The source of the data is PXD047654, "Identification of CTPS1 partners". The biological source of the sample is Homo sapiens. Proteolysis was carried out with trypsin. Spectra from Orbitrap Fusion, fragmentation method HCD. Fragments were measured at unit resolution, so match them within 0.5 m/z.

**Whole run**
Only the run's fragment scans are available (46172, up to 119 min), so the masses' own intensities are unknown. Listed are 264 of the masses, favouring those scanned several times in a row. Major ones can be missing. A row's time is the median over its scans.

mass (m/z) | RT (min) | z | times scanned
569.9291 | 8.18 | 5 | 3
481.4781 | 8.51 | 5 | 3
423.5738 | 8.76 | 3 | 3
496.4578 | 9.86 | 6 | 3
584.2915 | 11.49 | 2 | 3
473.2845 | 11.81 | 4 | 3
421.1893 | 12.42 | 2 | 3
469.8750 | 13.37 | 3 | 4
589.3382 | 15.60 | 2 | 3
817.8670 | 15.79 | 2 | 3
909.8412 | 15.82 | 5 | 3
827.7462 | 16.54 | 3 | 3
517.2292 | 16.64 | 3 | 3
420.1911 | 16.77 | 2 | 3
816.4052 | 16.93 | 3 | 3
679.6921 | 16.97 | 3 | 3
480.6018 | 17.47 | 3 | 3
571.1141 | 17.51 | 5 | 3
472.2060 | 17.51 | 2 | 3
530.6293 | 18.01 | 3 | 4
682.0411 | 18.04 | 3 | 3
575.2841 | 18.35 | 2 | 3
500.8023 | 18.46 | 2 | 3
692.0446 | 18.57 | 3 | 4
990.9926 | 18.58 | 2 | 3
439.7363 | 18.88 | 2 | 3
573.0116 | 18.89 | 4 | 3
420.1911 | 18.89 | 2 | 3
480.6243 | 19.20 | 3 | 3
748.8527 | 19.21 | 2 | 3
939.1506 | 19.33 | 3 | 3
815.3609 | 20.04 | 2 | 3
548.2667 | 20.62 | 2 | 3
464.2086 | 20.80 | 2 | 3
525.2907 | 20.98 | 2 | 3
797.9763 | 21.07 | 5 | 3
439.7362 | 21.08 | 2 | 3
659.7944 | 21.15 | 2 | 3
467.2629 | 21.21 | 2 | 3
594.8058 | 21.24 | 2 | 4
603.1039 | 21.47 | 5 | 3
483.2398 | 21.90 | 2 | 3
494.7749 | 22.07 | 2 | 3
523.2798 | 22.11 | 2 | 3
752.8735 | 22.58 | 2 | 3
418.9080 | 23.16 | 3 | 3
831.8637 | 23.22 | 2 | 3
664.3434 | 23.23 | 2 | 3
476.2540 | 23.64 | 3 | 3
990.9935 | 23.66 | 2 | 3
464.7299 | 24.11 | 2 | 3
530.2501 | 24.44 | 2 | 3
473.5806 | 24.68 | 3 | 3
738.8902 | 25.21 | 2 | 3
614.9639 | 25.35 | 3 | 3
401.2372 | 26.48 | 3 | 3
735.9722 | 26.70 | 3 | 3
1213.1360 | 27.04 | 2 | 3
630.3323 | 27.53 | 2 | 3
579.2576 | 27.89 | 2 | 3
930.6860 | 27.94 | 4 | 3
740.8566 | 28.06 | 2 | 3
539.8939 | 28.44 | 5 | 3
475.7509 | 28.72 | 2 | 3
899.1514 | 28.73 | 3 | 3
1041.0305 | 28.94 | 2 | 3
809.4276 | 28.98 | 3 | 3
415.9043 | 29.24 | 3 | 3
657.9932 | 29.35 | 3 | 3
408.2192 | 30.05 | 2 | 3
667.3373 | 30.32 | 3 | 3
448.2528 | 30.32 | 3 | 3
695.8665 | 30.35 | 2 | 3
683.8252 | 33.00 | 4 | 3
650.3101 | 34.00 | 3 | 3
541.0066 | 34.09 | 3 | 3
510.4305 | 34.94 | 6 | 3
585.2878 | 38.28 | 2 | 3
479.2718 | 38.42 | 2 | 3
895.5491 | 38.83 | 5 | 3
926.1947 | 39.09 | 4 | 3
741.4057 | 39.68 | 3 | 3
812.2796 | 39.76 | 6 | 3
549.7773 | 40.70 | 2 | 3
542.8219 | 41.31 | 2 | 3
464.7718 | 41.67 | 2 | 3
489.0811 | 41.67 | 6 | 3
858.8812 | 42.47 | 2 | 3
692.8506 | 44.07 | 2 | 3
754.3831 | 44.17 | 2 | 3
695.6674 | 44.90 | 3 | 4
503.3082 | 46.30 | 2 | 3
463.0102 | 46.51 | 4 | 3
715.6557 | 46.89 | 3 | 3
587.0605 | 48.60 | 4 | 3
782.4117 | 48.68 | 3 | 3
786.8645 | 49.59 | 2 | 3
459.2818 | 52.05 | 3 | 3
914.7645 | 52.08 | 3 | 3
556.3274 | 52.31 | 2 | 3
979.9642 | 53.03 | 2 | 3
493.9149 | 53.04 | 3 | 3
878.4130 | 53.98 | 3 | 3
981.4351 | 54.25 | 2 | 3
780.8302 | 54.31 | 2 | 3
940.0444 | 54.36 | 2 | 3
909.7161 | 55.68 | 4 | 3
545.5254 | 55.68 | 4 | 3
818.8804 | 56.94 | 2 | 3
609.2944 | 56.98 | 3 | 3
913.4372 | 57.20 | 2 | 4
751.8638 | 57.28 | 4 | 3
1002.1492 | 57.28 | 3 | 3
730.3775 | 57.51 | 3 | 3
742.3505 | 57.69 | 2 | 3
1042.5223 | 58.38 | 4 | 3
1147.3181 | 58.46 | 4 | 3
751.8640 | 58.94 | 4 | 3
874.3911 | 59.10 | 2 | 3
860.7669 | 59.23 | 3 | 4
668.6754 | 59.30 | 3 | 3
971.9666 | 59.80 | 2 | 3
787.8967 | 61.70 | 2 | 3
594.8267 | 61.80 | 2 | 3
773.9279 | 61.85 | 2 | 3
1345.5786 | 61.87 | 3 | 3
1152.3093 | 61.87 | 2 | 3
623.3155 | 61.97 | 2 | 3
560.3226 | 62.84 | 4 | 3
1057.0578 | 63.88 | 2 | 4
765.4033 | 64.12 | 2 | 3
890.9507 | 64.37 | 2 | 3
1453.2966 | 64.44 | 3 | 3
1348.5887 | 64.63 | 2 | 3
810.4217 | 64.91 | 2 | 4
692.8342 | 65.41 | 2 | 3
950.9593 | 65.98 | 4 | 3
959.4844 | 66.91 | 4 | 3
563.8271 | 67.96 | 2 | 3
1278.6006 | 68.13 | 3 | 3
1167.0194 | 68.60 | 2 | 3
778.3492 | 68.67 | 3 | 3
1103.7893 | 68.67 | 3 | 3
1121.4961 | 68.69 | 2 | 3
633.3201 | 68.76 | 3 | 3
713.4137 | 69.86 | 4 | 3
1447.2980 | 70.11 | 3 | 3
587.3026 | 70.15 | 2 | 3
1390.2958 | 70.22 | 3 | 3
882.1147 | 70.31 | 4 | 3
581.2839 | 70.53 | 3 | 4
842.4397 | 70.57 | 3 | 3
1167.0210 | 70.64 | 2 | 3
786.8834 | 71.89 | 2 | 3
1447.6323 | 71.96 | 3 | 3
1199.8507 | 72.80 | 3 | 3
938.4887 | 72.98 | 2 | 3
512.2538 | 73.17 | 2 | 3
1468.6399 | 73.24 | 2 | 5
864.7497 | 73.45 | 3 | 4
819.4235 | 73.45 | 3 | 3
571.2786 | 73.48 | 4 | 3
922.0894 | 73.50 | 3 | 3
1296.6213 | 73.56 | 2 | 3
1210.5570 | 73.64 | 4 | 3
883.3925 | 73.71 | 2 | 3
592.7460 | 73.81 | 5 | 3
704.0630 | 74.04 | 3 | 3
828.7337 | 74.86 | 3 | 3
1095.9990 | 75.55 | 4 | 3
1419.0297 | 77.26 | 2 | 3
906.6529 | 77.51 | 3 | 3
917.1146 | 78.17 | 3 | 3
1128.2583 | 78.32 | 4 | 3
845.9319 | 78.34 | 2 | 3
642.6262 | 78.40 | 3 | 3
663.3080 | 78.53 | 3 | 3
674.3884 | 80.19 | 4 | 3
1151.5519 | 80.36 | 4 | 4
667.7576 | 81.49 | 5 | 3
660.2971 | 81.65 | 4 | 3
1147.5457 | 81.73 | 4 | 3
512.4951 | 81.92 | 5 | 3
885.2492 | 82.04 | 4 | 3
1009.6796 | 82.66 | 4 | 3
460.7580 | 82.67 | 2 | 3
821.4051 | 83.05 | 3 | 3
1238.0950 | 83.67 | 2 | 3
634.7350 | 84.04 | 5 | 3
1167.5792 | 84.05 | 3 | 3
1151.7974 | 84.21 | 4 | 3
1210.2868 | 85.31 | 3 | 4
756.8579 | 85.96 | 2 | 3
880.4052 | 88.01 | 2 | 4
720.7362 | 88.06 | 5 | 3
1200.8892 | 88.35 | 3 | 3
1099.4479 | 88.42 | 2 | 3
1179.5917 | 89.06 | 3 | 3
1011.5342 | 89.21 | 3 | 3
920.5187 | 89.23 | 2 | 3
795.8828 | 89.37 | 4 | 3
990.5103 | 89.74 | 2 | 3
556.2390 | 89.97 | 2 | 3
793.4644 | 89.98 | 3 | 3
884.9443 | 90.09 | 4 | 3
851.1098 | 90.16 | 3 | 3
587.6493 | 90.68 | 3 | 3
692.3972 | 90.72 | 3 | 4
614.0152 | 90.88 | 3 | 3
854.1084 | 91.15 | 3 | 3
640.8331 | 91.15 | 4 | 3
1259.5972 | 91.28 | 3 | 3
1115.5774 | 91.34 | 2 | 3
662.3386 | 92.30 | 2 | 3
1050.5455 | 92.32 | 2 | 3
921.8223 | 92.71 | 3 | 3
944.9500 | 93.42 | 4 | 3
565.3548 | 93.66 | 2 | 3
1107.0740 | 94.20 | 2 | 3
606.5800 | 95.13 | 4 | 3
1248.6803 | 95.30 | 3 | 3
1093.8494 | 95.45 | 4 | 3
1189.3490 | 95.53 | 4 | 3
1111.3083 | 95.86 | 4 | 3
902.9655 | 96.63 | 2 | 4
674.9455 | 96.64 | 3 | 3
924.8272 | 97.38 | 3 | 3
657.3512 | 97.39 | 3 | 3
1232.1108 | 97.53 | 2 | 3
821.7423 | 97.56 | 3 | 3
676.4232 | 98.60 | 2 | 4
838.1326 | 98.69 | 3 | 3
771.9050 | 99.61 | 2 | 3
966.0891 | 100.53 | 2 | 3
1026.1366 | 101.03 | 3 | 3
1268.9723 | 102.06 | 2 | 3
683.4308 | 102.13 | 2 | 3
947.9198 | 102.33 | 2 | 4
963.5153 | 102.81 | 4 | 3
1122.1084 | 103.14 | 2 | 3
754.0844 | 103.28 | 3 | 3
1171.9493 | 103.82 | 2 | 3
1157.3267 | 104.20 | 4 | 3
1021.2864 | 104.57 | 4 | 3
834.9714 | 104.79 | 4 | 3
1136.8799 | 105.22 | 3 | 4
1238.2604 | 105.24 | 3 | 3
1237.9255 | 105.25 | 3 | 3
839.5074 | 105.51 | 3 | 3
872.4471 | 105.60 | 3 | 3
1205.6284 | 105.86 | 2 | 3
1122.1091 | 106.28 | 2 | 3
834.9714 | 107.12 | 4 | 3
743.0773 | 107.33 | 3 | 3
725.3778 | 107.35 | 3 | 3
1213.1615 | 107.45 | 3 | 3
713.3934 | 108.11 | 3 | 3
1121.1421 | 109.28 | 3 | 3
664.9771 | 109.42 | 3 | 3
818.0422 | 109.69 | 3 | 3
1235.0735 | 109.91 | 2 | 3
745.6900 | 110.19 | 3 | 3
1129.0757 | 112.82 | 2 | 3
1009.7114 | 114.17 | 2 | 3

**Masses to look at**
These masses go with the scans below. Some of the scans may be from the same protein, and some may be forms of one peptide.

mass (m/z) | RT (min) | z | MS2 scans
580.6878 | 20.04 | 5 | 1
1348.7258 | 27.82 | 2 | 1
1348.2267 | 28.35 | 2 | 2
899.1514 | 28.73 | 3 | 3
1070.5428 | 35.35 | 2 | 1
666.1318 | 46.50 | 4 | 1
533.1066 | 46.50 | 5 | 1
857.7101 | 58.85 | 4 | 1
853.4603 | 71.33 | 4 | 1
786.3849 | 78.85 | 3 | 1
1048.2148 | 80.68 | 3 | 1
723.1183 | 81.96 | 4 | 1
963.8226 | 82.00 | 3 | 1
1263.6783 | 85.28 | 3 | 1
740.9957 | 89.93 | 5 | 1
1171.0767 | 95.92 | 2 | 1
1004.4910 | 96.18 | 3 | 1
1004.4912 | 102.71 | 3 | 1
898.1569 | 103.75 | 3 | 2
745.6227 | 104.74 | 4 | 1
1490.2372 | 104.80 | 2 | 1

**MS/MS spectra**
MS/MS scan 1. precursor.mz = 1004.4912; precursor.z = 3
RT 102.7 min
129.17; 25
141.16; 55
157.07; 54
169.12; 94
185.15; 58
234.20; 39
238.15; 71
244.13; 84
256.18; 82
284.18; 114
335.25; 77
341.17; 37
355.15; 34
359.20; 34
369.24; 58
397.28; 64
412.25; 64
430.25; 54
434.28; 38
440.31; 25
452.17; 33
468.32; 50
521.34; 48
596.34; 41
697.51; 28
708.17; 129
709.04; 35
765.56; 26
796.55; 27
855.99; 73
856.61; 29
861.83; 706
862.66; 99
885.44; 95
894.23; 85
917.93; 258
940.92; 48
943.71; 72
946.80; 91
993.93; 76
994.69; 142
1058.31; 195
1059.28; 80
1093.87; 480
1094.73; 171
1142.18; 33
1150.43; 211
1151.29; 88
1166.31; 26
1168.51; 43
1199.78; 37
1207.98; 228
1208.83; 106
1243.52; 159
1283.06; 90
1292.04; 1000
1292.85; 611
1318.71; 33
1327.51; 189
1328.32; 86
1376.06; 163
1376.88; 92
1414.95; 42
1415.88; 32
Hits:
1) SSSPAPADIAQTVQEDLRTFSW[Dioxidation]ASVTSK: moderate
Source protein: Ras GTPase-activating protein-binding protein 1 (G3BP1, Q13283), if the peptide is right
Annotated peaks: {"129.17": "y1-H2O", "157.07": "b2-H2O", "244.13": "b3-H2O", "335.25": "y3", "341.17": "b4-H2O", "359.20": "b4", "412.25": "b5-H2O", "430.25": "b5", "434.28": "y4", "521.34": "y5", "708.17": "y12++", "765.56": "y13++", "861.83": "y23+++", "894.23": "y15++", "943.71": "y16++", "946.80": "y26+++", "993.93": "y17++", "1058.31": "y18++ or b20++", "1093.87": "y19++", "1150.43": "y20++", "1207.98": "y21++", "1243.52": "y22++", "1283.06": "y23-H2O++ or y23-NH3++", "1292.04": "y23++", "1327.51": "y24++", "1376.06": "y25++"}

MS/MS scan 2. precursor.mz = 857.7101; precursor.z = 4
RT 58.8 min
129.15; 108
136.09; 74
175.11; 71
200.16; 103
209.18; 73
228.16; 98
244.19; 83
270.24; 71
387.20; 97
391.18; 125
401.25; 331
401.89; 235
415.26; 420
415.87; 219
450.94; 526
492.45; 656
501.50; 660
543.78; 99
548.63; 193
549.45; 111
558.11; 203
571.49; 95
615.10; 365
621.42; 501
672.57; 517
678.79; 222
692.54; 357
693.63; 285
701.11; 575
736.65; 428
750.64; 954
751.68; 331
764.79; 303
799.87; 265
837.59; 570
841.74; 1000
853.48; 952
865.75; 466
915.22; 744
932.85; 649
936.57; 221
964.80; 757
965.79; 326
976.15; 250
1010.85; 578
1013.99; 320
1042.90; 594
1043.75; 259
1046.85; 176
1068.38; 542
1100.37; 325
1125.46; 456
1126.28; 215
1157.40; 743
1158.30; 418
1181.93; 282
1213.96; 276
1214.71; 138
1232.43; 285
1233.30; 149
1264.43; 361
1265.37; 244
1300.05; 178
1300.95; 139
Hits:
1) IRHVDAHATLNDGVVVQVM[Oxidation]GLLSNNNQALRR at M+1: very high
Source protein: Ras GTPase-activating protein-binding protein 1 (G3BP1, Q13283)
Annotated peaks: {"136.09": "b2++", "175.11": "y1", "270.24": "b2", "415.26": "b7++", "450.94": "b8++", "501.50": "b9++", "558.11": "b10++", "615.10": "b11++", "621.42": "b5", "672.57": "b12++", "692.54": "b6", "701.11": "b13++", "750.64": "b14++", "799.87": "b15++", "865.75": "y15++", "915.22": "y16++", "936.57": "y26+++", "964.80": "y17++", "1013.99": "y18++", "1042.90": "y19++", "1100.37": "y20++", "1157.40": "y21++", "1213.96": "y22++", "1264.43": "y23++", "1300.05": "y24++"}

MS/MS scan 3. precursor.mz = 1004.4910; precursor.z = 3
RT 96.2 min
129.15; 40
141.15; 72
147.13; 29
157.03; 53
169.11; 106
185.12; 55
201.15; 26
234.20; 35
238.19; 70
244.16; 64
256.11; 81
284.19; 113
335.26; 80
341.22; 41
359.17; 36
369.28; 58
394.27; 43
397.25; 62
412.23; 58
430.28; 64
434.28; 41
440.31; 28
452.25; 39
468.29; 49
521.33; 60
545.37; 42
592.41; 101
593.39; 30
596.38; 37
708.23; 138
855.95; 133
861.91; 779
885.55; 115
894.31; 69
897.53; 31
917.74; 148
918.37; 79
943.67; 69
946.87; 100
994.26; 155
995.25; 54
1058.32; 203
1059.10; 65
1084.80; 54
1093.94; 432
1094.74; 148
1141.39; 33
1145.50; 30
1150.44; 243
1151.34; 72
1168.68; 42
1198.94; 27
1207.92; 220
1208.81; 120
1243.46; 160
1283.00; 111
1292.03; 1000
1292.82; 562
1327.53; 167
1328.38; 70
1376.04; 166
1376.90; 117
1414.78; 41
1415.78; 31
Hits:
1) SSSPAPADIAQTVQEDLRTFSW[Dioxidation]ASVTSK: high
Source protein: Ras GTPase-activating protein-binding protein 1 (G3BP1, Q13283)
Annotated peaks: {"129.15": "y1-H2O", "157.03": "b2-H2O", "244.16": "b3-H2O", "335.26": "y3", "341.22": "b4-H2O", "359.17": "b4", "412.23": "b5-H2O", "430.28": "b5", "434.28": "y4", "521.33": "y5", "592.41": "y6", "593.39": "y6 M+1", "708.23": "y12++", "855.95": "b17++", "861.91": "y23+++", "917.74": "y25+++", "943.67": "y16++", "946.87": "y26+++", "994.26": "y17++", "1058.32": "y18++ or b20++", "1093.94": "y19++", "1145.50": "y10", "1150.44": "y20++", "1207.92": "y21++", "1243.46": "y22++", "1283.00": "y23-H2O++ or y23-NH3++", "1292.03": "y23++", "1327.53": "y24++", "1376.04": "y25++", "1414.78": "y12", "1415.78": "y12 M+1"}

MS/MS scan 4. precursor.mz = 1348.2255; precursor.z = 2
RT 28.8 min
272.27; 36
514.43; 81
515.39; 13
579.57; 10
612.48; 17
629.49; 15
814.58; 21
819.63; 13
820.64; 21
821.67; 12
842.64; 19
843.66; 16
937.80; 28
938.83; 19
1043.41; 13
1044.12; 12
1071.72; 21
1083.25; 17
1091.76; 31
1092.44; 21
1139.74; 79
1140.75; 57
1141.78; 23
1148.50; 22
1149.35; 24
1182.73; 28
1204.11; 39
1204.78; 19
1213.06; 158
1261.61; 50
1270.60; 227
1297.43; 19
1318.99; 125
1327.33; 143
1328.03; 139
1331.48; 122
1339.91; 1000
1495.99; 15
Hits:
1) INIPPQRGPRPIREAGEQGDIEPR: high
Source protein: Ras GTPase-activating protein-binding protein 1 (G3BP1, Q13283)
Annotated peaks: {"272.27": "y2", "514.43": "y4", "515.39": "y4 M+1", "629.49": "y5", "814.58": "y7", "819.63": "b7", "1071.72": "y10", "1091.76": "b20++", "1182.73": "y11-H2O", "1213.06": "b22++", "1495.99": "b13"}

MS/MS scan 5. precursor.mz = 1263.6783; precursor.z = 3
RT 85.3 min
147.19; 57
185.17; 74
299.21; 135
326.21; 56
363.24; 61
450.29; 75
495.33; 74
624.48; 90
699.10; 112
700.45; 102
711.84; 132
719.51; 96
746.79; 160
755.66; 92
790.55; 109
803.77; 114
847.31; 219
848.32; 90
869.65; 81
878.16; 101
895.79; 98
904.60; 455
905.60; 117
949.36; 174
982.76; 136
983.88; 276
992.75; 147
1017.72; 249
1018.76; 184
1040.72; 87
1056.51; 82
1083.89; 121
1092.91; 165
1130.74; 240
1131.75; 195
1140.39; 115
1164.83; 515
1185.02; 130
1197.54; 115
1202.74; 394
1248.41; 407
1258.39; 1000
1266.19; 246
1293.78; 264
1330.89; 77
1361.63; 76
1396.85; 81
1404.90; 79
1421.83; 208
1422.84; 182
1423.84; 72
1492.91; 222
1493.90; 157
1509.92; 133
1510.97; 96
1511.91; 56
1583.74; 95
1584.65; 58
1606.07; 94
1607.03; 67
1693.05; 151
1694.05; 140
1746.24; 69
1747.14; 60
Hits:
1) IANPVEGSSGRQVTITGSAASISLAQYLINARLSSEK: very high
Source protein: Poly(rC)-binding protein 1 (PCBP1, Q15365)
Annotated peaks: {"147.19": "y1", "185.17": "b2", "299.21": "b3", "363.24": "y3", "450.29": "y4", "495.33": "b5", "624.48": "b6", "699.10": "b14++", "719.51": "y6", "755.66": "b15++", "790.55": "y7", "803.77": "y14++", "847.31": "y15++", "878.16": "b18++", "904.60": "y8", "905.60": "y8 M+1", "949.36": "b20++", "982.76": "y18++", "992.75": "b21++", "1017.72": "y9", "1018.76": "y9 M+1", "1083.89": "b23-H2O++", "1092.91": "b23++", "1130.74": "y10", "1131.75": "y10 M+1", "1185.02": "b25++", "1197.54": "y23++", "1202.74": "y35+++", "1293.78": "y11", "1361.63": "y26++", "1396.85": "b14", "1404.90": "y12-NH3", "1421.83": "y12", "1422.84": "y12 M+1", "1492.91": "y13", "1493.90": "y13 M+1", "1509.92": "b15", "1510.97": "b15 M+1", "1583.74": "y31++", "1606.07": "y14", "1607.03": "y14 M+1", "1693.05": "y15", "1694.05": "y15 M+1", "1746.24": "y34++"}

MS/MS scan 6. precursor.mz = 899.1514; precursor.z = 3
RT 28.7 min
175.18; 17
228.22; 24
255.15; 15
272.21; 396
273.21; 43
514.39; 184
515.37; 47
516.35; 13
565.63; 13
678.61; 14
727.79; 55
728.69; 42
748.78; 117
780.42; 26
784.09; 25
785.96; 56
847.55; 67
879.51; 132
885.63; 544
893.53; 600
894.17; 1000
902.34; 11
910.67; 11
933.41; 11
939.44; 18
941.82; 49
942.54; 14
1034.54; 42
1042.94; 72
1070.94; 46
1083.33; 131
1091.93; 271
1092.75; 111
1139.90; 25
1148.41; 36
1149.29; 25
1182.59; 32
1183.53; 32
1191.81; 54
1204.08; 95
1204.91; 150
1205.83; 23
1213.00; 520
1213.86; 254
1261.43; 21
Same neutral mass as scan 4, at another charge and at about the same time. Recurring here: scan 4's b20++, b22++, y2 and y4.
Hits:
1) INIPPQRGPRPIREAGEQGDIEPR: very high
Source protein: Ras GTPase-activating protein-binding protein 1 (G3BP1, Q13283)
Annotated peaks: {"175.18": "y1", "228.22": "b2", "272.21": "y2", "514.39": "y4", "515.37": "y4 M+1", "748.78": "b13++", "784.09": "y14++", "785.96": "y21+++", "893.53": "parent-H2O+++", "941.82": "b17++", "1034.54": "b19++", "1091.93": "b20++", "1148.41": "b21++", "1182.59": "y11-H2O", "1204.08": "b22-H2O++ or b22-NH3++", "1213.00": "b22++", "1261.43": "b23++"}

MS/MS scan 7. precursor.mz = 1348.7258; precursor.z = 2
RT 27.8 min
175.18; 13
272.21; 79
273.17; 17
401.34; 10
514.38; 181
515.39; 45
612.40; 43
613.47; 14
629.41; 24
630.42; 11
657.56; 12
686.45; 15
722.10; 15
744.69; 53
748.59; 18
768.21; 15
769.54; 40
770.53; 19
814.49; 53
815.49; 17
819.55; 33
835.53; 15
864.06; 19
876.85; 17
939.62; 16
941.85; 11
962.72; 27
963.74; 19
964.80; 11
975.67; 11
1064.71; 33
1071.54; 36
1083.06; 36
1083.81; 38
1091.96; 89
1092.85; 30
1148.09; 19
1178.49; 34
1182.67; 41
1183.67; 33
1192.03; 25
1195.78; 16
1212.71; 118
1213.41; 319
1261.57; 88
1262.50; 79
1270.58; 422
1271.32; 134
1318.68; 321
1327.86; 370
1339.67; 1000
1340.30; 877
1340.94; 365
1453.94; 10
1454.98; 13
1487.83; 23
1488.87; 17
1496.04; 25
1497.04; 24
Hits:
1) INIPPQRGPRPIREAGEQGDIEPR at M+1: very high
Source protein: Ras GTPase-activating protein-binding protein 1 (G3BP1, Q13283)
Annotated peaks: {"175.18": "y1", "272.21": "y2", "514.38": "y4", "515.39": "y4 M+1", "612.40": "y5-NH3", "613.47": "y5-NH3 M+1", "629.41": "y5", "630.42": "y5 M+1", "814.49": "y7", "815.49": "y7 M+1", "819.55": "b7", "1071.54": "y10", "1091.96": "b20++", "1182.67": "y11-H2O", "1183.67": "y11-H2O M+1", "1212.71": "b22++", "1261.57": "b23++", "1496.04": "b13", "1497.04": "b13 M+1"}

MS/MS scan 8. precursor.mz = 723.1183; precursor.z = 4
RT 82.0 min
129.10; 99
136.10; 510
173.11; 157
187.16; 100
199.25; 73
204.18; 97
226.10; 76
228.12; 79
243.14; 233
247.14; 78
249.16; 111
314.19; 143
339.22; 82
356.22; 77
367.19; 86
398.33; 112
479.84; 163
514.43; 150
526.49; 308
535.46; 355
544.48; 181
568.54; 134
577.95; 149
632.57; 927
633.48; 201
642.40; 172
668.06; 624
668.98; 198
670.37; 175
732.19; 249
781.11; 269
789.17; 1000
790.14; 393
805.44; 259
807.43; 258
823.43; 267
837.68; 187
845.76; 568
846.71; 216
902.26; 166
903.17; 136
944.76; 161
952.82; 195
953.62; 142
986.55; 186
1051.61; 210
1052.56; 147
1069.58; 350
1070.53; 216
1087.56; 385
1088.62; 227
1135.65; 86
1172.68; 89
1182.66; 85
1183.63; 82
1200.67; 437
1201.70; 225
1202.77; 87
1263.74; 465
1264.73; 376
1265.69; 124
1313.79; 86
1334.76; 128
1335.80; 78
Hits:
1) EFVRQYYTLLNQAPDMLHRFYGK: very high
Source protein: Ras GTPase-activating protein-binding protein 1 (G3BP1, Q13283)
Annotated peaks: {"129.10": "y1-H2O", "136.10": "imm(Y)", "187.16": "y2-NH3", "204.18": "y2", "249.16": "a2", "367.19": "y3", "526.49": "y13+++ or y8++", "544.48": "b8++", "632.57": "y10++", "642.40": "b5-H2O", "668.06": "y11++", "670.37": "y5", "732.19": "y12++", "789.17": "y13++", "807.43": "y6", "823.43": "b6", "845.76": "y14++", "902.26": "y15++", "952.82": "y16++", "986.55": "b7", "1051.61": "y8", "1052.56": "y8 M+1", "1069.58": "b8-H2O", "1087.56": "b8", "1088.62": "b8 M+1", "1172.68": "a9", "1182.66": "b9-H2O", "1200.67": "b9", "1201.70": "b9 M+1", "1263.74": "y10", "1264.73": "y10 M+1", "1313.79": "b10", "1334.76": "y11", "1335.80": "y11 M+1"}

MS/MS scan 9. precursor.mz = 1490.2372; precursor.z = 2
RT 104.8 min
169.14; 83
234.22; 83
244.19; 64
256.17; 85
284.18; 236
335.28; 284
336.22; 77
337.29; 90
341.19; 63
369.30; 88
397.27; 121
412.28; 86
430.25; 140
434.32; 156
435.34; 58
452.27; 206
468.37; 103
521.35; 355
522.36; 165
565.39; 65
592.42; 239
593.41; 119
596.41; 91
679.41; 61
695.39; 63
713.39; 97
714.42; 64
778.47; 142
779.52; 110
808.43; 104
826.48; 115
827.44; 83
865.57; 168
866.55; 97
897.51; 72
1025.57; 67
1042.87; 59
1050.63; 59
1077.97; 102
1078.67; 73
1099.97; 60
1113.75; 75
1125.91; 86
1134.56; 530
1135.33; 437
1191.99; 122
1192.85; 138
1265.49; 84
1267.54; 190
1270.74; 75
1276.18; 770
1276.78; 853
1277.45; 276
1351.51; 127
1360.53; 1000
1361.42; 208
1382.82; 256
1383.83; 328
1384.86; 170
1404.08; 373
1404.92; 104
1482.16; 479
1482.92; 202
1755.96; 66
Against scan 3, the neutral mass is about 31.99 Da lighter. Recurring here: that scan's b5, y3, y4, y5 and y6. Moved by the same mass, divided by the ion's charge: scan 3's y10 to 1113.75, y12 to 1382.82, y19++ to 1077.97, y20++ to 1134.56, y21++ to 1191.99.
Hits:
1) SSSPAPADIAQTVQEDLRTFSWASVTSK: very high
Source protein: Ras GTPase-activating protein-binding protein 1 (G3BP1, Q13283)
Annotated peaks: {"234.22": "y2 or a3", "244.19": "b3-H2O", "335.28": "y3", "341.19": "b4-H2O", "412.28": "b5-H2O", "430.25": "b5", "434.32": "y4", "435.34": "y4 M+1", "521.35": "y5", "522.36": "y5 M+1", "592.42": "y6", "593.41": "y6 M+1", "695.39": "b8-H2O", "713.39": "b8", "778.47": "y7", "808.43": "b9-H2O", "826.48": "b9", "865.57": "y8", "866.55": "y8 M+1", "897.51": "b10", "1025.57": "b11", "1077.97": "y19++", "1113.75": "y10", "1134.56": "y20++", "1191.99": "y21++", "1382.82": "y12", "1482.16": "parent-NH3++"}

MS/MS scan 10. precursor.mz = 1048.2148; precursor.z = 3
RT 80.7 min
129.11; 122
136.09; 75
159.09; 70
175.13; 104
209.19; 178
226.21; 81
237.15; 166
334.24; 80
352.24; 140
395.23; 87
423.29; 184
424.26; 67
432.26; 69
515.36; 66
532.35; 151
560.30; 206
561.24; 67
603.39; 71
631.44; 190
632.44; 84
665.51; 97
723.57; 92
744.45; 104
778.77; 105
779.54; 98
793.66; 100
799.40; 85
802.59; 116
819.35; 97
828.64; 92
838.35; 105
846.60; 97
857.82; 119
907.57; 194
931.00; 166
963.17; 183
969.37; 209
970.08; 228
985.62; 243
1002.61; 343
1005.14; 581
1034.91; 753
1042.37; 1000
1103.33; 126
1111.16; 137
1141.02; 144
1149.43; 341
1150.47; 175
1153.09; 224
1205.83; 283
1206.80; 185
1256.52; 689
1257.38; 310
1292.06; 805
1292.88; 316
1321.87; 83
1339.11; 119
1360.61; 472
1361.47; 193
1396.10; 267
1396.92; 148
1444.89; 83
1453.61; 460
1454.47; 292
Hits:
1) HVDAHATLNDGVVVQVMGLLSNNN[Deamidated]QALRR: very low
2) HVDAHATLNDGVVVQVMGLLSNNNQ[Deamidated]ALRR: very low
3) HVDAHATLNDGVVVQVMGLLSNN[Deamidated]NQALRR: very low
4) HVDAHATLNDGVVVQVMGLLSN[Deamidated]NNQALRR: very low
Too few site-determining ions to place the modification firmly.
Source protein: Ras GTPase-activating protein-binding protein 1 (G3BP1, Q13283)
Annotated peaks (top candidate): {"175.13": "y1", "209.19": "a2", "237.15": "b2", "334.24": "b3-H2O", "352.24": "b3", "395.23": "a4", "423.29": "b4", "424.26": "b4 M+1", "515.36": "y4", "532.35": "a5", "560.30": "b5", "561.24": "b5 M+1", "603.39": "a6", "631.44": "b6", "632.44": "b6 M+1", "665.51": "b13++", "744.45": "y13++", "778.77": "b15++", "828.64": "b16++", "838.35": "y23+++", "907.57": "y16++ or y25+++", "1002.61": "y28+++", "1034.91": "y19++", "1042.37": "parent-H2O+++", "1149.43": "y21++", "1256.52": "y23++", "1292.06": "y24++", "1360.61": "y25++", "1444.89": "y27-H2O++", "1453.61": "y27++"}

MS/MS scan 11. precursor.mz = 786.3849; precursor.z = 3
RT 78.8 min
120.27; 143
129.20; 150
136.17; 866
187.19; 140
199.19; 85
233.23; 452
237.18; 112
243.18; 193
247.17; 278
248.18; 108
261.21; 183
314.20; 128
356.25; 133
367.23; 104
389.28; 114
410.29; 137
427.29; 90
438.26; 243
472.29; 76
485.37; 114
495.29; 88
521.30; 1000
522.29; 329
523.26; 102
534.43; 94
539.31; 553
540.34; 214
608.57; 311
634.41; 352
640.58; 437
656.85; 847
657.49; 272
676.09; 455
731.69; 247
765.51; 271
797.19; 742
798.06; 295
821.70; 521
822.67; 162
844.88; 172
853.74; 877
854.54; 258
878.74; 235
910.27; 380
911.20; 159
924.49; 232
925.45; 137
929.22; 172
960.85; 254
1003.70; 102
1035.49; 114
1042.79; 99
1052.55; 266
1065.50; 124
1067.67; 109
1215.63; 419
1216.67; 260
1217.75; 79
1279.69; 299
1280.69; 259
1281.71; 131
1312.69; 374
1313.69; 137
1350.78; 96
Hits:
1) [Gln->pyro-Glu]-QYYTLLNQAPDM[Oxidation]LHRFYGK: very high
Source protein: Ras GTPase-activating protein-binding protein 1 (G3BP1, Q13283)
Annotated peaks: {"120.27": "imm(F)", "129.20": "y1-H2O", "136.17": "imm(Y)", "187.19": "y2-NH3", "247.17": "a2", "367.23": "y3", "410.29": "a3", "438.26": "b3", "521.30": "b4-H2O", "522.29": "b4-H2O M+1", "534.43": "y8++", "539.31": "b4", "540.34": "b4 M+1", "634.41": "b5-H2O", "640.58": "y10++", "676.09": "y11++", "765.51": "b6", "797.19": "y13++", "853.74": "y14++", "910.27": "y15++", "960.85": "y16++", "1067.67": "y8", "1279.69": "y10", "1280.69": "y10 M+1", "1350.78": "y11"}

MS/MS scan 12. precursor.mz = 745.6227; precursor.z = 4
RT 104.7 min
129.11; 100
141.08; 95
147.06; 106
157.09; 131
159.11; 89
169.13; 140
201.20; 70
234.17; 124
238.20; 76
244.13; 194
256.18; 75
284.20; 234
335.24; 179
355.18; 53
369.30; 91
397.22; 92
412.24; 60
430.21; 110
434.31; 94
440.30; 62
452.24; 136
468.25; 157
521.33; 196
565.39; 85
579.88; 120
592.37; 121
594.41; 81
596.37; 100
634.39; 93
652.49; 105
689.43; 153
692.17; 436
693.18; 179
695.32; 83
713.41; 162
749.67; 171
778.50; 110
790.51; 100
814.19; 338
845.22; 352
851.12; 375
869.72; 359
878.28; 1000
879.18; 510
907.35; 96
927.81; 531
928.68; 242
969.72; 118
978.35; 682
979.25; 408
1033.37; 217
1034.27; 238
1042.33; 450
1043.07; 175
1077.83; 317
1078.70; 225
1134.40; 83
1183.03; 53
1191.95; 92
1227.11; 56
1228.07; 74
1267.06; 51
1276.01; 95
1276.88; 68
Same neutral mass as scan 9, in a different charge state and at about the same time. Shared peaks include that scan's y3, y4, y5, y6, y7, y19++, y20++ and y21++.
Hits:
1) SSSPAPADIAQTVQEDLRTFSWASVTSK: very high
Source protein: Ras GTPase-activating protein-binding protein 1 (G3BP1, Q13283)
Annotated peaks: {"129.11": "y1-H2O", "147.06": "y1", "157.09": "b2-H2O", "159.11": "imm(W)", "234.17": "y2", "244.13": "b3-H2O", "335.24": "y3", "412.24": "b5-H2O", "430.21": "b5", "434.31": "y4", "521.33": "y5", "592.37": "y6", "652.49": "y17+++", "692.17": "y12++", "695.32": "b8-H2O or y18+++", "713.41": "b8", "749.67": "y13++", "778.50": "y7", "790.51": "b16-H2O++", "814.19": "y14++", "851.12": "y23+++", "878.28": "y15++", "927.81": "y16++", "978.35": "y17++", "1042.33": "y18++", "1077.83": "y19++", "1134.40": "y20++", "1191.95": "y21++", "1227.11": "y22++", "1276.01": "y23++"}

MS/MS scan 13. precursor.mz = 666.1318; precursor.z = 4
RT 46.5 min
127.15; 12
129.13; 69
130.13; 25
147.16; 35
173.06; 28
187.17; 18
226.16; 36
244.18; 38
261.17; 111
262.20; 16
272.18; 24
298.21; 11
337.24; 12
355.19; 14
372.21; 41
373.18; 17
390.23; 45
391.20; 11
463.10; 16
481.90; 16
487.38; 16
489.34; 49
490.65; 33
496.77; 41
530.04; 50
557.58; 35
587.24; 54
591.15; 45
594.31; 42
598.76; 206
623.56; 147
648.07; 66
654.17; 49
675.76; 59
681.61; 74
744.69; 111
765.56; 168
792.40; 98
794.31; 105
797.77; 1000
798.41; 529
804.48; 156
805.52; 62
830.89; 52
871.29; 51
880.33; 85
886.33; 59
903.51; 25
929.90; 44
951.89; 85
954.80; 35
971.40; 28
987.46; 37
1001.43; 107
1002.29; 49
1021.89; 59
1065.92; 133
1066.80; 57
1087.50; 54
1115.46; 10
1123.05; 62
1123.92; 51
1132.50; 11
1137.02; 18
Hits:
1) GDVPTKRPPVLRAGVNTVTTLVENK: very high
Source protein: Large ribosomal subunit protein eL8 (RPL7A, P62424)
Annotated peaks: {"129.13": "y1-H2O", "147.16": "y1", "173.06": "b2", "261.17": "y2", "272.18": "b3", "372.21": "y3-H2O", "390.23": "y3", "391.20": "y3 M+1", "489.34": "y4", "765.56": "y21+++", "797.77": "y22+++", "804.48": "y7", "805.52": "y7 M+1", "880.33": "b17++", "903.51": "y8", "954.80": "y18++", "987.46": "y9-NH3"}

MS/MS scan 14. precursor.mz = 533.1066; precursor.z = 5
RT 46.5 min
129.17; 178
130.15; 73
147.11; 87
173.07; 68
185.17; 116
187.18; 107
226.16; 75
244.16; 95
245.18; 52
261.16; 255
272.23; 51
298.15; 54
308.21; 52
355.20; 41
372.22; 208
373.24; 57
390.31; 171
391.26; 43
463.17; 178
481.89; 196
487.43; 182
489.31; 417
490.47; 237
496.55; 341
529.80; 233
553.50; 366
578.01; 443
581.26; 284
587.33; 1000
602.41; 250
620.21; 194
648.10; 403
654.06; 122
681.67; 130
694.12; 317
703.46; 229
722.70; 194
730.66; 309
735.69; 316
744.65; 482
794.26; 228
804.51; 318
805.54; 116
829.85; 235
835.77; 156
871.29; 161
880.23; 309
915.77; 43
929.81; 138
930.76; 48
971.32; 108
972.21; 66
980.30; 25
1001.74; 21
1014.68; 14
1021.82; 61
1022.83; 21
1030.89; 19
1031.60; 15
Same neutral mass as scan 13, in a different charge state and at about the same time. The peaks in common include scan 13's b2, b3, b17++, y1, y2, y3, y4 and y7.
Hits:
1) GDVPTKRPPVLRAGVNTVTTLVENK: very high
Source protein: Large ribosomal subunit protein eL8 (RPL7A, P62424)
Annotated peaks: {"129.17": "y1-H2O", "147.11": "y1", "173.07": "b2", "185.17": "b4++", "244.16": "a3 or y2-NH3", "261.16": "y2", "272.23": "b3", "372.22": "y3-H2O", "390.31": "y3", "391.26": "y3 M+1", "489.31": "y4", "529.80": "parent-H2O^5", "553.50": "b16+++", "587.33": "b17+++", "602.41": "y5", "620.21": "b18+++", "654.06": "b19+++", "703.46": "y6", "804.51": "y7", "805.54": "y7 M+1", "829.85": "b16++", "871.29": "b17-H2O++", "880.23": "b17++", "929.81": "b18++", "971.32": "b19-H2O++", "980.30": "b19++", "1021.82": "b20-H2O++"}

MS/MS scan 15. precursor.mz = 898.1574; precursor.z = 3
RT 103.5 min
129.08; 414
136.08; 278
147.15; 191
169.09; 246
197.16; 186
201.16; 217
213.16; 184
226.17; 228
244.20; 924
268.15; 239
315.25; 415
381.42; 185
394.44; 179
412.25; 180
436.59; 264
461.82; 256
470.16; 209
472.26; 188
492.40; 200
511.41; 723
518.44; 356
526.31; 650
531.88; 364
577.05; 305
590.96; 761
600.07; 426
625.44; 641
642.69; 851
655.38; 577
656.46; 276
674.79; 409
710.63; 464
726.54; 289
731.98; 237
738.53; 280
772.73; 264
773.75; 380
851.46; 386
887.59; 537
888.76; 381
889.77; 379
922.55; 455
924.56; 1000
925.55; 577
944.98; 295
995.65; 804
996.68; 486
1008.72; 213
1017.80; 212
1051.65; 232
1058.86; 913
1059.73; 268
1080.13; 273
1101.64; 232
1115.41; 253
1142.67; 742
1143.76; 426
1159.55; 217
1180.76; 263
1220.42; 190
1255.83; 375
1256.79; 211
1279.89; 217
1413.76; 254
Hits:
1) LQAKDVPVAEEVSALFAGELNPVAPK: very high
Source protein: AP-3 complex subunit delta-1 (AP3D1, O14617)
Annotated peaks: {"129.08": "y1-H2O", "147.15": "y1", "226.17": "y2-H2O", "244.20": "y2", "315.25": "y3", "461.82": "b9++", "511.41": "y5", "526.31": "b10++", "590.96": "b11++", "625.44": "y6", "655.38": "b6", "656.46": "b6 M+1", "710.63": "b14-H2O++", "738.53": "y7", "851.46": "b8", "922.55": "b9", "924.56": "y9", "925.55": "y9 M+1", "995.65": "y10", "996.68": "y10 M+1", "1051.65": "b10", "1142.67": "y11", "1143.76": "y11 M+1", "1180.76": "b11 or b23-H2O++", "1255.83": "y12", "1256.79": "y12 M+1", "1413.76": "y14"}

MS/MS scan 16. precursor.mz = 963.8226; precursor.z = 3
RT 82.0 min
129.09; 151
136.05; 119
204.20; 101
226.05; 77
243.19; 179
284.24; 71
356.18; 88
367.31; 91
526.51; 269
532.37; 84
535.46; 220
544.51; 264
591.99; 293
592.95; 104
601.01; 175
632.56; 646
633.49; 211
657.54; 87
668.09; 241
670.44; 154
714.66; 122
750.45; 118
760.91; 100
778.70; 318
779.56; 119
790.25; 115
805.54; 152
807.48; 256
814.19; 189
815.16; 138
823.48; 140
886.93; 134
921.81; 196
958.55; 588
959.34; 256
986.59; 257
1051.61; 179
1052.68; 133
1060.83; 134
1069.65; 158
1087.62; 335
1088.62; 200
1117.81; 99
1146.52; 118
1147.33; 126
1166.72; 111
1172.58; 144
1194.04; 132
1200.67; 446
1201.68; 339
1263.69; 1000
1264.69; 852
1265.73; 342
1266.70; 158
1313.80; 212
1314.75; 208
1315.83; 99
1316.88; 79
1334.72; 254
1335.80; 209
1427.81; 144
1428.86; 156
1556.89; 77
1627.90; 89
The same neutral mass as scan 8, at another charge and at about the same time. The peaks in common include scan 8's y3, y5, y6, y8, y10, y10++, y11 and y11++.
Hits:
1) EFVRQYYTLLNQAPDMLHRFYGK: very high
Source protein: Ras GTPase-activating protein-binding protein 1 (G3BP1, Q13283)
Annotated peaks: {"129.09": "y1-H2O", "136.05": "imm(Y)", "204.20": "y2", "367.31": "y3", "526.51": "y8++ or y13+++", "532.37": "b4", "544.51": "b8++", "601.01": "b9++", "632.56": "y10++", "657.54": "b10++", "668.09": "y11++", "670.44": "y5", "714.66": "b11++", "778.70": "b12++", "807.48": "y6", "814.19": "b13++", "823.48": "b6", "986.59": "b7", "1051.61": "y8", "1052.68": "y8 M+1", "1069.65": "b8-H2O", "1087.62": "b8", "1088.62": "b8 M+1", "1166.72": "y9", "1200.67": "b9", "1201.68": "b9 M+1", "1263.69": "y10", "1264.69": "y10 M+1", "1313.80": "b10", "1314.75": "b10 M+1", "1334.72": "y11", "1335.80": "y11 M+1", "1427.81": "b11", "1428.86": "b11 M+1"}

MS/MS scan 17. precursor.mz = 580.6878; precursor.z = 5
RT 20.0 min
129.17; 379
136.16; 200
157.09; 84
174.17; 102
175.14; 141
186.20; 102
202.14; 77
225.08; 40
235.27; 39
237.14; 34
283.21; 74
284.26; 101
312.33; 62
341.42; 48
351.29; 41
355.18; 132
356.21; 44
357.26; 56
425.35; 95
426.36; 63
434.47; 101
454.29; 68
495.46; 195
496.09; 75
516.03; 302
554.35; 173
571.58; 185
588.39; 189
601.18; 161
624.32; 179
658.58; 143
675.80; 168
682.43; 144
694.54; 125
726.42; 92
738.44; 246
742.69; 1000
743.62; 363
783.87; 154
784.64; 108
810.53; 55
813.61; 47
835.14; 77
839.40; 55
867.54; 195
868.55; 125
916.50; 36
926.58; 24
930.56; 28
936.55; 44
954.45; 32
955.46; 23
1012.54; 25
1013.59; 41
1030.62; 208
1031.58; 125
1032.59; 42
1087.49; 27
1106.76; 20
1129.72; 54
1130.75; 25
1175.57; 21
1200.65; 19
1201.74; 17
Hits:
1) NSSYVHGGLDSNGKPADAVYGQKEIHR: very high
Source protein: Ras GTPase-activating protein-binding protein 1 (G3BP1, Q13283)
Annotated peaks: {"136.16": "imm(Y)", "157.09": "y1-H2O or y2++", "174.17": "a2", "175.14": "y1", "202.14": "b2", "312.33": "y2", "425.35": "y3", "434.47": "y7++", "495.46": "y13+++", "516.03": "b10++ or y8++", "554.35": "y4", "601.18": "y10++", "624.32": "y17+++ or b19+++", "658.58": "y11++", "682.43": "y5", "738.44": "y21+++", "742.69": "y13++", "783.87": "b16-H2O++ or y22+++", "810.53": "y6", "835.14": "y15++", "867.54": "y7", "868.55": "y7 M+1", "1030.62": "y8", "1031.58": "y8 M+1", "1129.72": "y9", "1130.75": "y9 M+1", "1200.65": "y10", "1201.74": "y10 M+1"}

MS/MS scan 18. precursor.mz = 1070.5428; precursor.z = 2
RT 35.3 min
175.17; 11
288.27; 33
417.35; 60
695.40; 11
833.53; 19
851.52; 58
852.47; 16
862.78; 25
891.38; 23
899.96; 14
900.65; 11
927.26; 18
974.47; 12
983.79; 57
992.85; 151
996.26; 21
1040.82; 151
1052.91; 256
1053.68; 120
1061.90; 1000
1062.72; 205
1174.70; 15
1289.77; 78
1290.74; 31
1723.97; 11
Hits:
1) LVEAIRTNYNDRYDEIR: high
Source protein: Large ribosomal subunit protein eL8 (RPL7A, P62424)
Annotated peaks: {"175.17": "y1", "288.27": "y2", "417.35": "y3", "695.40": "y5", "833.53": "y6-H2O", "851.52": "y6", "852.47": "y6 M+1", "862.78": "b14++", "983.79": "b16++", "1061.90": "parent-H2O++", "1174.70": "b10", "1289.77": "b11", "1290.74": "b11 M+1", "1723.97": "b14"}

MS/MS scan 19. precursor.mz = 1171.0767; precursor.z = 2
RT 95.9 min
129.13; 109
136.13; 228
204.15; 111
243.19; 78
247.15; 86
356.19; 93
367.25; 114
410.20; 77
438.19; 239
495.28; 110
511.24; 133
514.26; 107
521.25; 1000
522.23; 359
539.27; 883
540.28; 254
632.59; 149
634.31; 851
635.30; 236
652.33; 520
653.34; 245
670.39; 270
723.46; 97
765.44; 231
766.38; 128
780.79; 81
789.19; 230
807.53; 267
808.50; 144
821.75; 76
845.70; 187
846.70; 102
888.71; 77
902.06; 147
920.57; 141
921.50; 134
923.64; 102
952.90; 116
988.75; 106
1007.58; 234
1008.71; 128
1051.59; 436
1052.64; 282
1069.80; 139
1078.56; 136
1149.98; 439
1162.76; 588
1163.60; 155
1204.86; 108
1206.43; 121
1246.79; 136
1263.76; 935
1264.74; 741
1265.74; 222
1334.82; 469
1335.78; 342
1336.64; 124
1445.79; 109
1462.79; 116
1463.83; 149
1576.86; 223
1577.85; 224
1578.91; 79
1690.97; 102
Against scan 11, the neutral mass is about 15.99 Da lighter. Shared peaks include scan 11's b3, b4, b6 and y3. Shifted by that mass, divided by the ion's charge: that scan's y8 to 1051.59, y10 to 1263.76, y10++ to 632.59, y11 to 1334.82, y13++ to 789.19.
Hits:
1) [Gln->pyro-Glu]-QYYTLLNQAPDMLHRFYGK: very high
Source protein: Ras GTPase-activating protein-binding protein 1 (G3BP1, Q13283)
Annotated peaks: {"129.13": "y1-H2O", "136.13": "imm(Y)", "204.15": "y2", "247.15": "a2", "367.25": "y3", "410.20": "a3", "438.19": "b3", "511.24": "a4", "514.26": "y4", "521.25": "b4-H2O", "522.23": "b4-H2O M+1", "539.27": "b4", "540.28": "b4 M+1", "632.59": "y10++", "634.31": "b5-H2O", "652.33": "b5", "653.34": "b5 M+1", "670.39": "y5", "765.44": "b6", "766.38": "b6 M+1", "789.19": "y13++", "807.53": "y6", "808.50": "y6 M+1", "845.70": "y14++", "902.06": "y15++", "920.57": "y7", "952.90": "y16++", "1007.58": "b8", "1008.71": "b8 M+1", "1051.59": "y8", "1052.64": "y8 M+1", "1069.80": "b17++", "1078.56": "b9", "1263.76": "y10", "1264.74": "y10 M+1", "1334.82": "y11", "1335.78": "y11 M+1", "1445.79": "y12-NH3", "1462.79": "y12", "1576.86": "y13", "1577.85": "y13 M+1"}

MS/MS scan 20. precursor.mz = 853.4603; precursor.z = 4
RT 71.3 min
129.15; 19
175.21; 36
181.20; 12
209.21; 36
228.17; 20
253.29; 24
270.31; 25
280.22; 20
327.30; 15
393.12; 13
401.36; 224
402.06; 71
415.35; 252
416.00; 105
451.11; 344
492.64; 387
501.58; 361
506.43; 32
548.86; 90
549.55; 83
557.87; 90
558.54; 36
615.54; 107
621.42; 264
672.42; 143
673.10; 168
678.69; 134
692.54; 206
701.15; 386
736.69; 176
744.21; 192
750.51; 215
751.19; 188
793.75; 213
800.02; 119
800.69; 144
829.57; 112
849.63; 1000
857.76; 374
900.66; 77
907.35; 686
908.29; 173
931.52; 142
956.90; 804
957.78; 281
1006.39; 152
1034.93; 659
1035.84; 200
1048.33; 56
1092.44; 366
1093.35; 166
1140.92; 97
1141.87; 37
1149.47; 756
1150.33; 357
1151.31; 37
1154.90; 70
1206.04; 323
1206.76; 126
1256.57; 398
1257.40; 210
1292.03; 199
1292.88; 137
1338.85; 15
Hits:
1) IRHVDAHATLNDGVVVQVMGLLSNNNQALRR: very high
Source protein: Ras GTPase-activating protein-binding protein 1 (G3BP1, Q13283)
Annotated peaks: {"175.21": "y1", "253.29": "b2-NH3", "270.31": "b2", "415.35": "b7++", "451.11": "b8++", "501.58": "b9++", "506.43": "b4", "557.87": "b10++", "621.42": "b5", "672.42": "b12++", "678.69": "y12++", "692.54": "b6", "701.15": "b13++", "744.21": "y13++", "750.51": "b14++", "793.75": "y14++", "800.02": "b15++", "829.57": "b7", "849.63": "b16++", "857.76": "y15++", "900.66": "b8", "907.35": "y16++ or y25+++", "956.90": "y17++", "1006.39": "y18++", "1034.93": "y19++", "1092.44": "y20++", "1149.47": "y21++", "1206.04": "y22++", "1256.57": "y23++", "1292.03": "y24++"}

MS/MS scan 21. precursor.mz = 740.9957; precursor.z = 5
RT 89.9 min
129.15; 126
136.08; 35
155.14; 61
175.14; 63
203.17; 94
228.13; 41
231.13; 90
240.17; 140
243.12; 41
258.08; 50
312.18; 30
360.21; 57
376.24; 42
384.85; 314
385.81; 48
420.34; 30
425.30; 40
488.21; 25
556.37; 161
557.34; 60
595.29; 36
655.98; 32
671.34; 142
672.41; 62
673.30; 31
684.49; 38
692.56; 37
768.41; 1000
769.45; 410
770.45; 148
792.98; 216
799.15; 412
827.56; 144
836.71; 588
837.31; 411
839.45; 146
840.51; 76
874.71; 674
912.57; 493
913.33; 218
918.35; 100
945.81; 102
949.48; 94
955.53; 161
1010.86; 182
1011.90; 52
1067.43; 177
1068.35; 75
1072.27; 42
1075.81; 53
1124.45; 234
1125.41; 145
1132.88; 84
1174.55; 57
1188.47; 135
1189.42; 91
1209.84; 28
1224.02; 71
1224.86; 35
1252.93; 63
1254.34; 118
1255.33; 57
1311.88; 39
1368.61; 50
Hits:
1) VMEKPSPLLVGREFVRQYYTLLNQAPDMLHR: very high
Source protein: Ras GTPase-activating protein-binding protein 1 (G3BP1, Q13283)
Annotated peaks: {"136.08": "imm(Y)", "175.14": "y1", "203.17": "a2", "231.13": "b2", "312.18": "y2", "360.21": "b3", "384.85": "y6++", "420.34": "y7++", "425.30": "y3", "488.21": "b4", "556.37": "y4", "671.34": "y5", "672.41": "b6", "673.30": "b6 M+1", "768.41": "y6", "799.15": "y19+++ or b20+++", "836.71": "b21+++", "839.45": "y7", "840.51": "y7 M+1", "912.57": "b23+++", "949.48": "y8-H2O", "1010.86": "y25+++ or b26+++", "1132.88": "y18++", "1254.34": "b21++"}

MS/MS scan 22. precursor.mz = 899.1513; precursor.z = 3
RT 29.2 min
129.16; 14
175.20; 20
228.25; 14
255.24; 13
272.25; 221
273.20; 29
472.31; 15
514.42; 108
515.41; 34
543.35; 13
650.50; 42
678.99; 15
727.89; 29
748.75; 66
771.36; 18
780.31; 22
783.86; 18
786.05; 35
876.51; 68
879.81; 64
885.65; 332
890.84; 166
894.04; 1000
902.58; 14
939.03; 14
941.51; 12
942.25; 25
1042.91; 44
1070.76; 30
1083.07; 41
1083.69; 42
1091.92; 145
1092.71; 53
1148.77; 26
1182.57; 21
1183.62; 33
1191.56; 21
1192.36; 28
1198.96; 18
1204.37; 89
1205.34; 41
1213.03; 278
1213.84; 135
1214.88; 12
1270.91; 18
The same precursor as scan 6. Recurring here: that scan's b13++, b20++, b22++, y1, y2, y4 and y21+++.
Hits:
1) INIPPQRGPRPIREAGEQGDIEPR: high
Source protein: Ras GTPase-activating protein-binding protein 1 (G3BP1, Q13283)
Annotated peaks: {"175.20": "y1", "272.25": "y2", "514.42": "y4", "515.41": "y4 M+1", "748.75": "b13++", "786.05": "y21+++", "876.51": "b8", "1091.92": "b20++", "1182.57": "y11-H2O", "1183.62": "y11-NH3", "1213.03": "b22++"}

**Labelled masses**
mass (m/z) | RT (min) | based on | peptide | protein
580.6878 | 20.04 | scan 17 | NSSYVHGGLDSNGKPADAVYGQKEIHR | G3BP1
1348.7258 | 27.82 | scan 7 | INIPPQRGPRPIREAGEQGDIEPR at M+1 | G3BP1
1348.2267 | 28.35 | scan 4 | INIPPQRGPRPIREAGEQGDIEPR | G3BP1
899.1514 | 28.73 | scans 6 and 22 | INIPPQRGPRPIREAGEQGDIEPR | G3BP1
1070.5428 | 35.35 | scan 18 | LVEAIRTNYNDRYDEIR | RPL7A
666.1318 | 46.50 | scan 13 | GDVPTKRPPVLRAGVNTVTTLVENK | RPL7A
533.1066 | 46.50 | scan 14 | GDVPTKRPPVLRAGVNTVTTLVENK | RPL7A
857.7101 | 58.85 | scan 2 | IRHVDAHATLNDGVVVQVM[Oxidation]GLLSNNNQALRR at M+1 | G3BP1
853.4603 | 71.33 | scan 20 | IRHVDAHATLNDGVVVQVMGLLSNNNQALRR | G3BP1
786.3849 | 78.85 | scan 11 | [Gln->pyro-Glu]-QYYTLLNQAPDM[Oxidation]LHRFYGK | G3BP1
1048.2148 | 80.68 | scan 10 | HVDAHATLNDGVVVQVMGLLSNNN[Deamidated]QALRR (site uncertain) | G3BP1
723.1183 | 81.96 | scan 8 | EFVRQYYTLLNQAPDMLHRFYGK | G3BP1
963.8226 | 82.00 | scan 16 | EFVRQYYTLLNQAPDMLHRFYGK | G3BP1
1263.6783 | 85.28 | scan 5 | IANPVEGSSGRQVTITGSAASISLAQYLINARLSSEK | PCBP1
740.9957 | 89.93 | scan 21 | VMEKPSPLLVGREFVRQYYTLLNQAPDMLHR | G3BP1
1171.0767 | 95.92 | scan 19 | [Gln->pyro-Glu]-QYYTLLNQAPDMLHRFYGK | G3BP1
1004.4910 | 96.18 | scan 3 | SSSPAPADIAQTVQEDLRTFSW[Dioxidation]ASVTSK | G3BP1
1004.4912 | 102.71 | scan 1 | SSSPAPADIAQTVQEDLRTFSW[Dioxidation]ASVTSK (uncertain) | G3BP1, if the peptide is right
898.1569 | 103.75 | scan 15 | LQAKDVPVAEEVSALFAGELNPVAPK | AP3D1
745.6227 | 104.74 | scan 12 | SSSPAPADIAQTVQEDLRTFSWASVTSK | G3BP1
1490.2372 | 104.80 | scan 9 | SSSPAPADIAQTVQEDLRTFSWASVTSK | G3BP1

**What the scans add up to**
- Scans 2, 3, 4, 6, 7, 8, 9, 10, 11, 12, 16, 17, 19, 20, 21 and 22: 8 peptides of Ras GTPase-activating protein-binding protein 1 (G3BP1, Q13283). These scans cover residues 2-63, 77-107, 230-257 and 308-331 of its 466 residues. Scan 1 may belong here too.
- Scans 13, 14 and 18: 2 peptides of Large ribosomal subunit protein eL8 (RPL7A, P62424). These scans cover residues 126-150 and 218-234 of its 266 residues.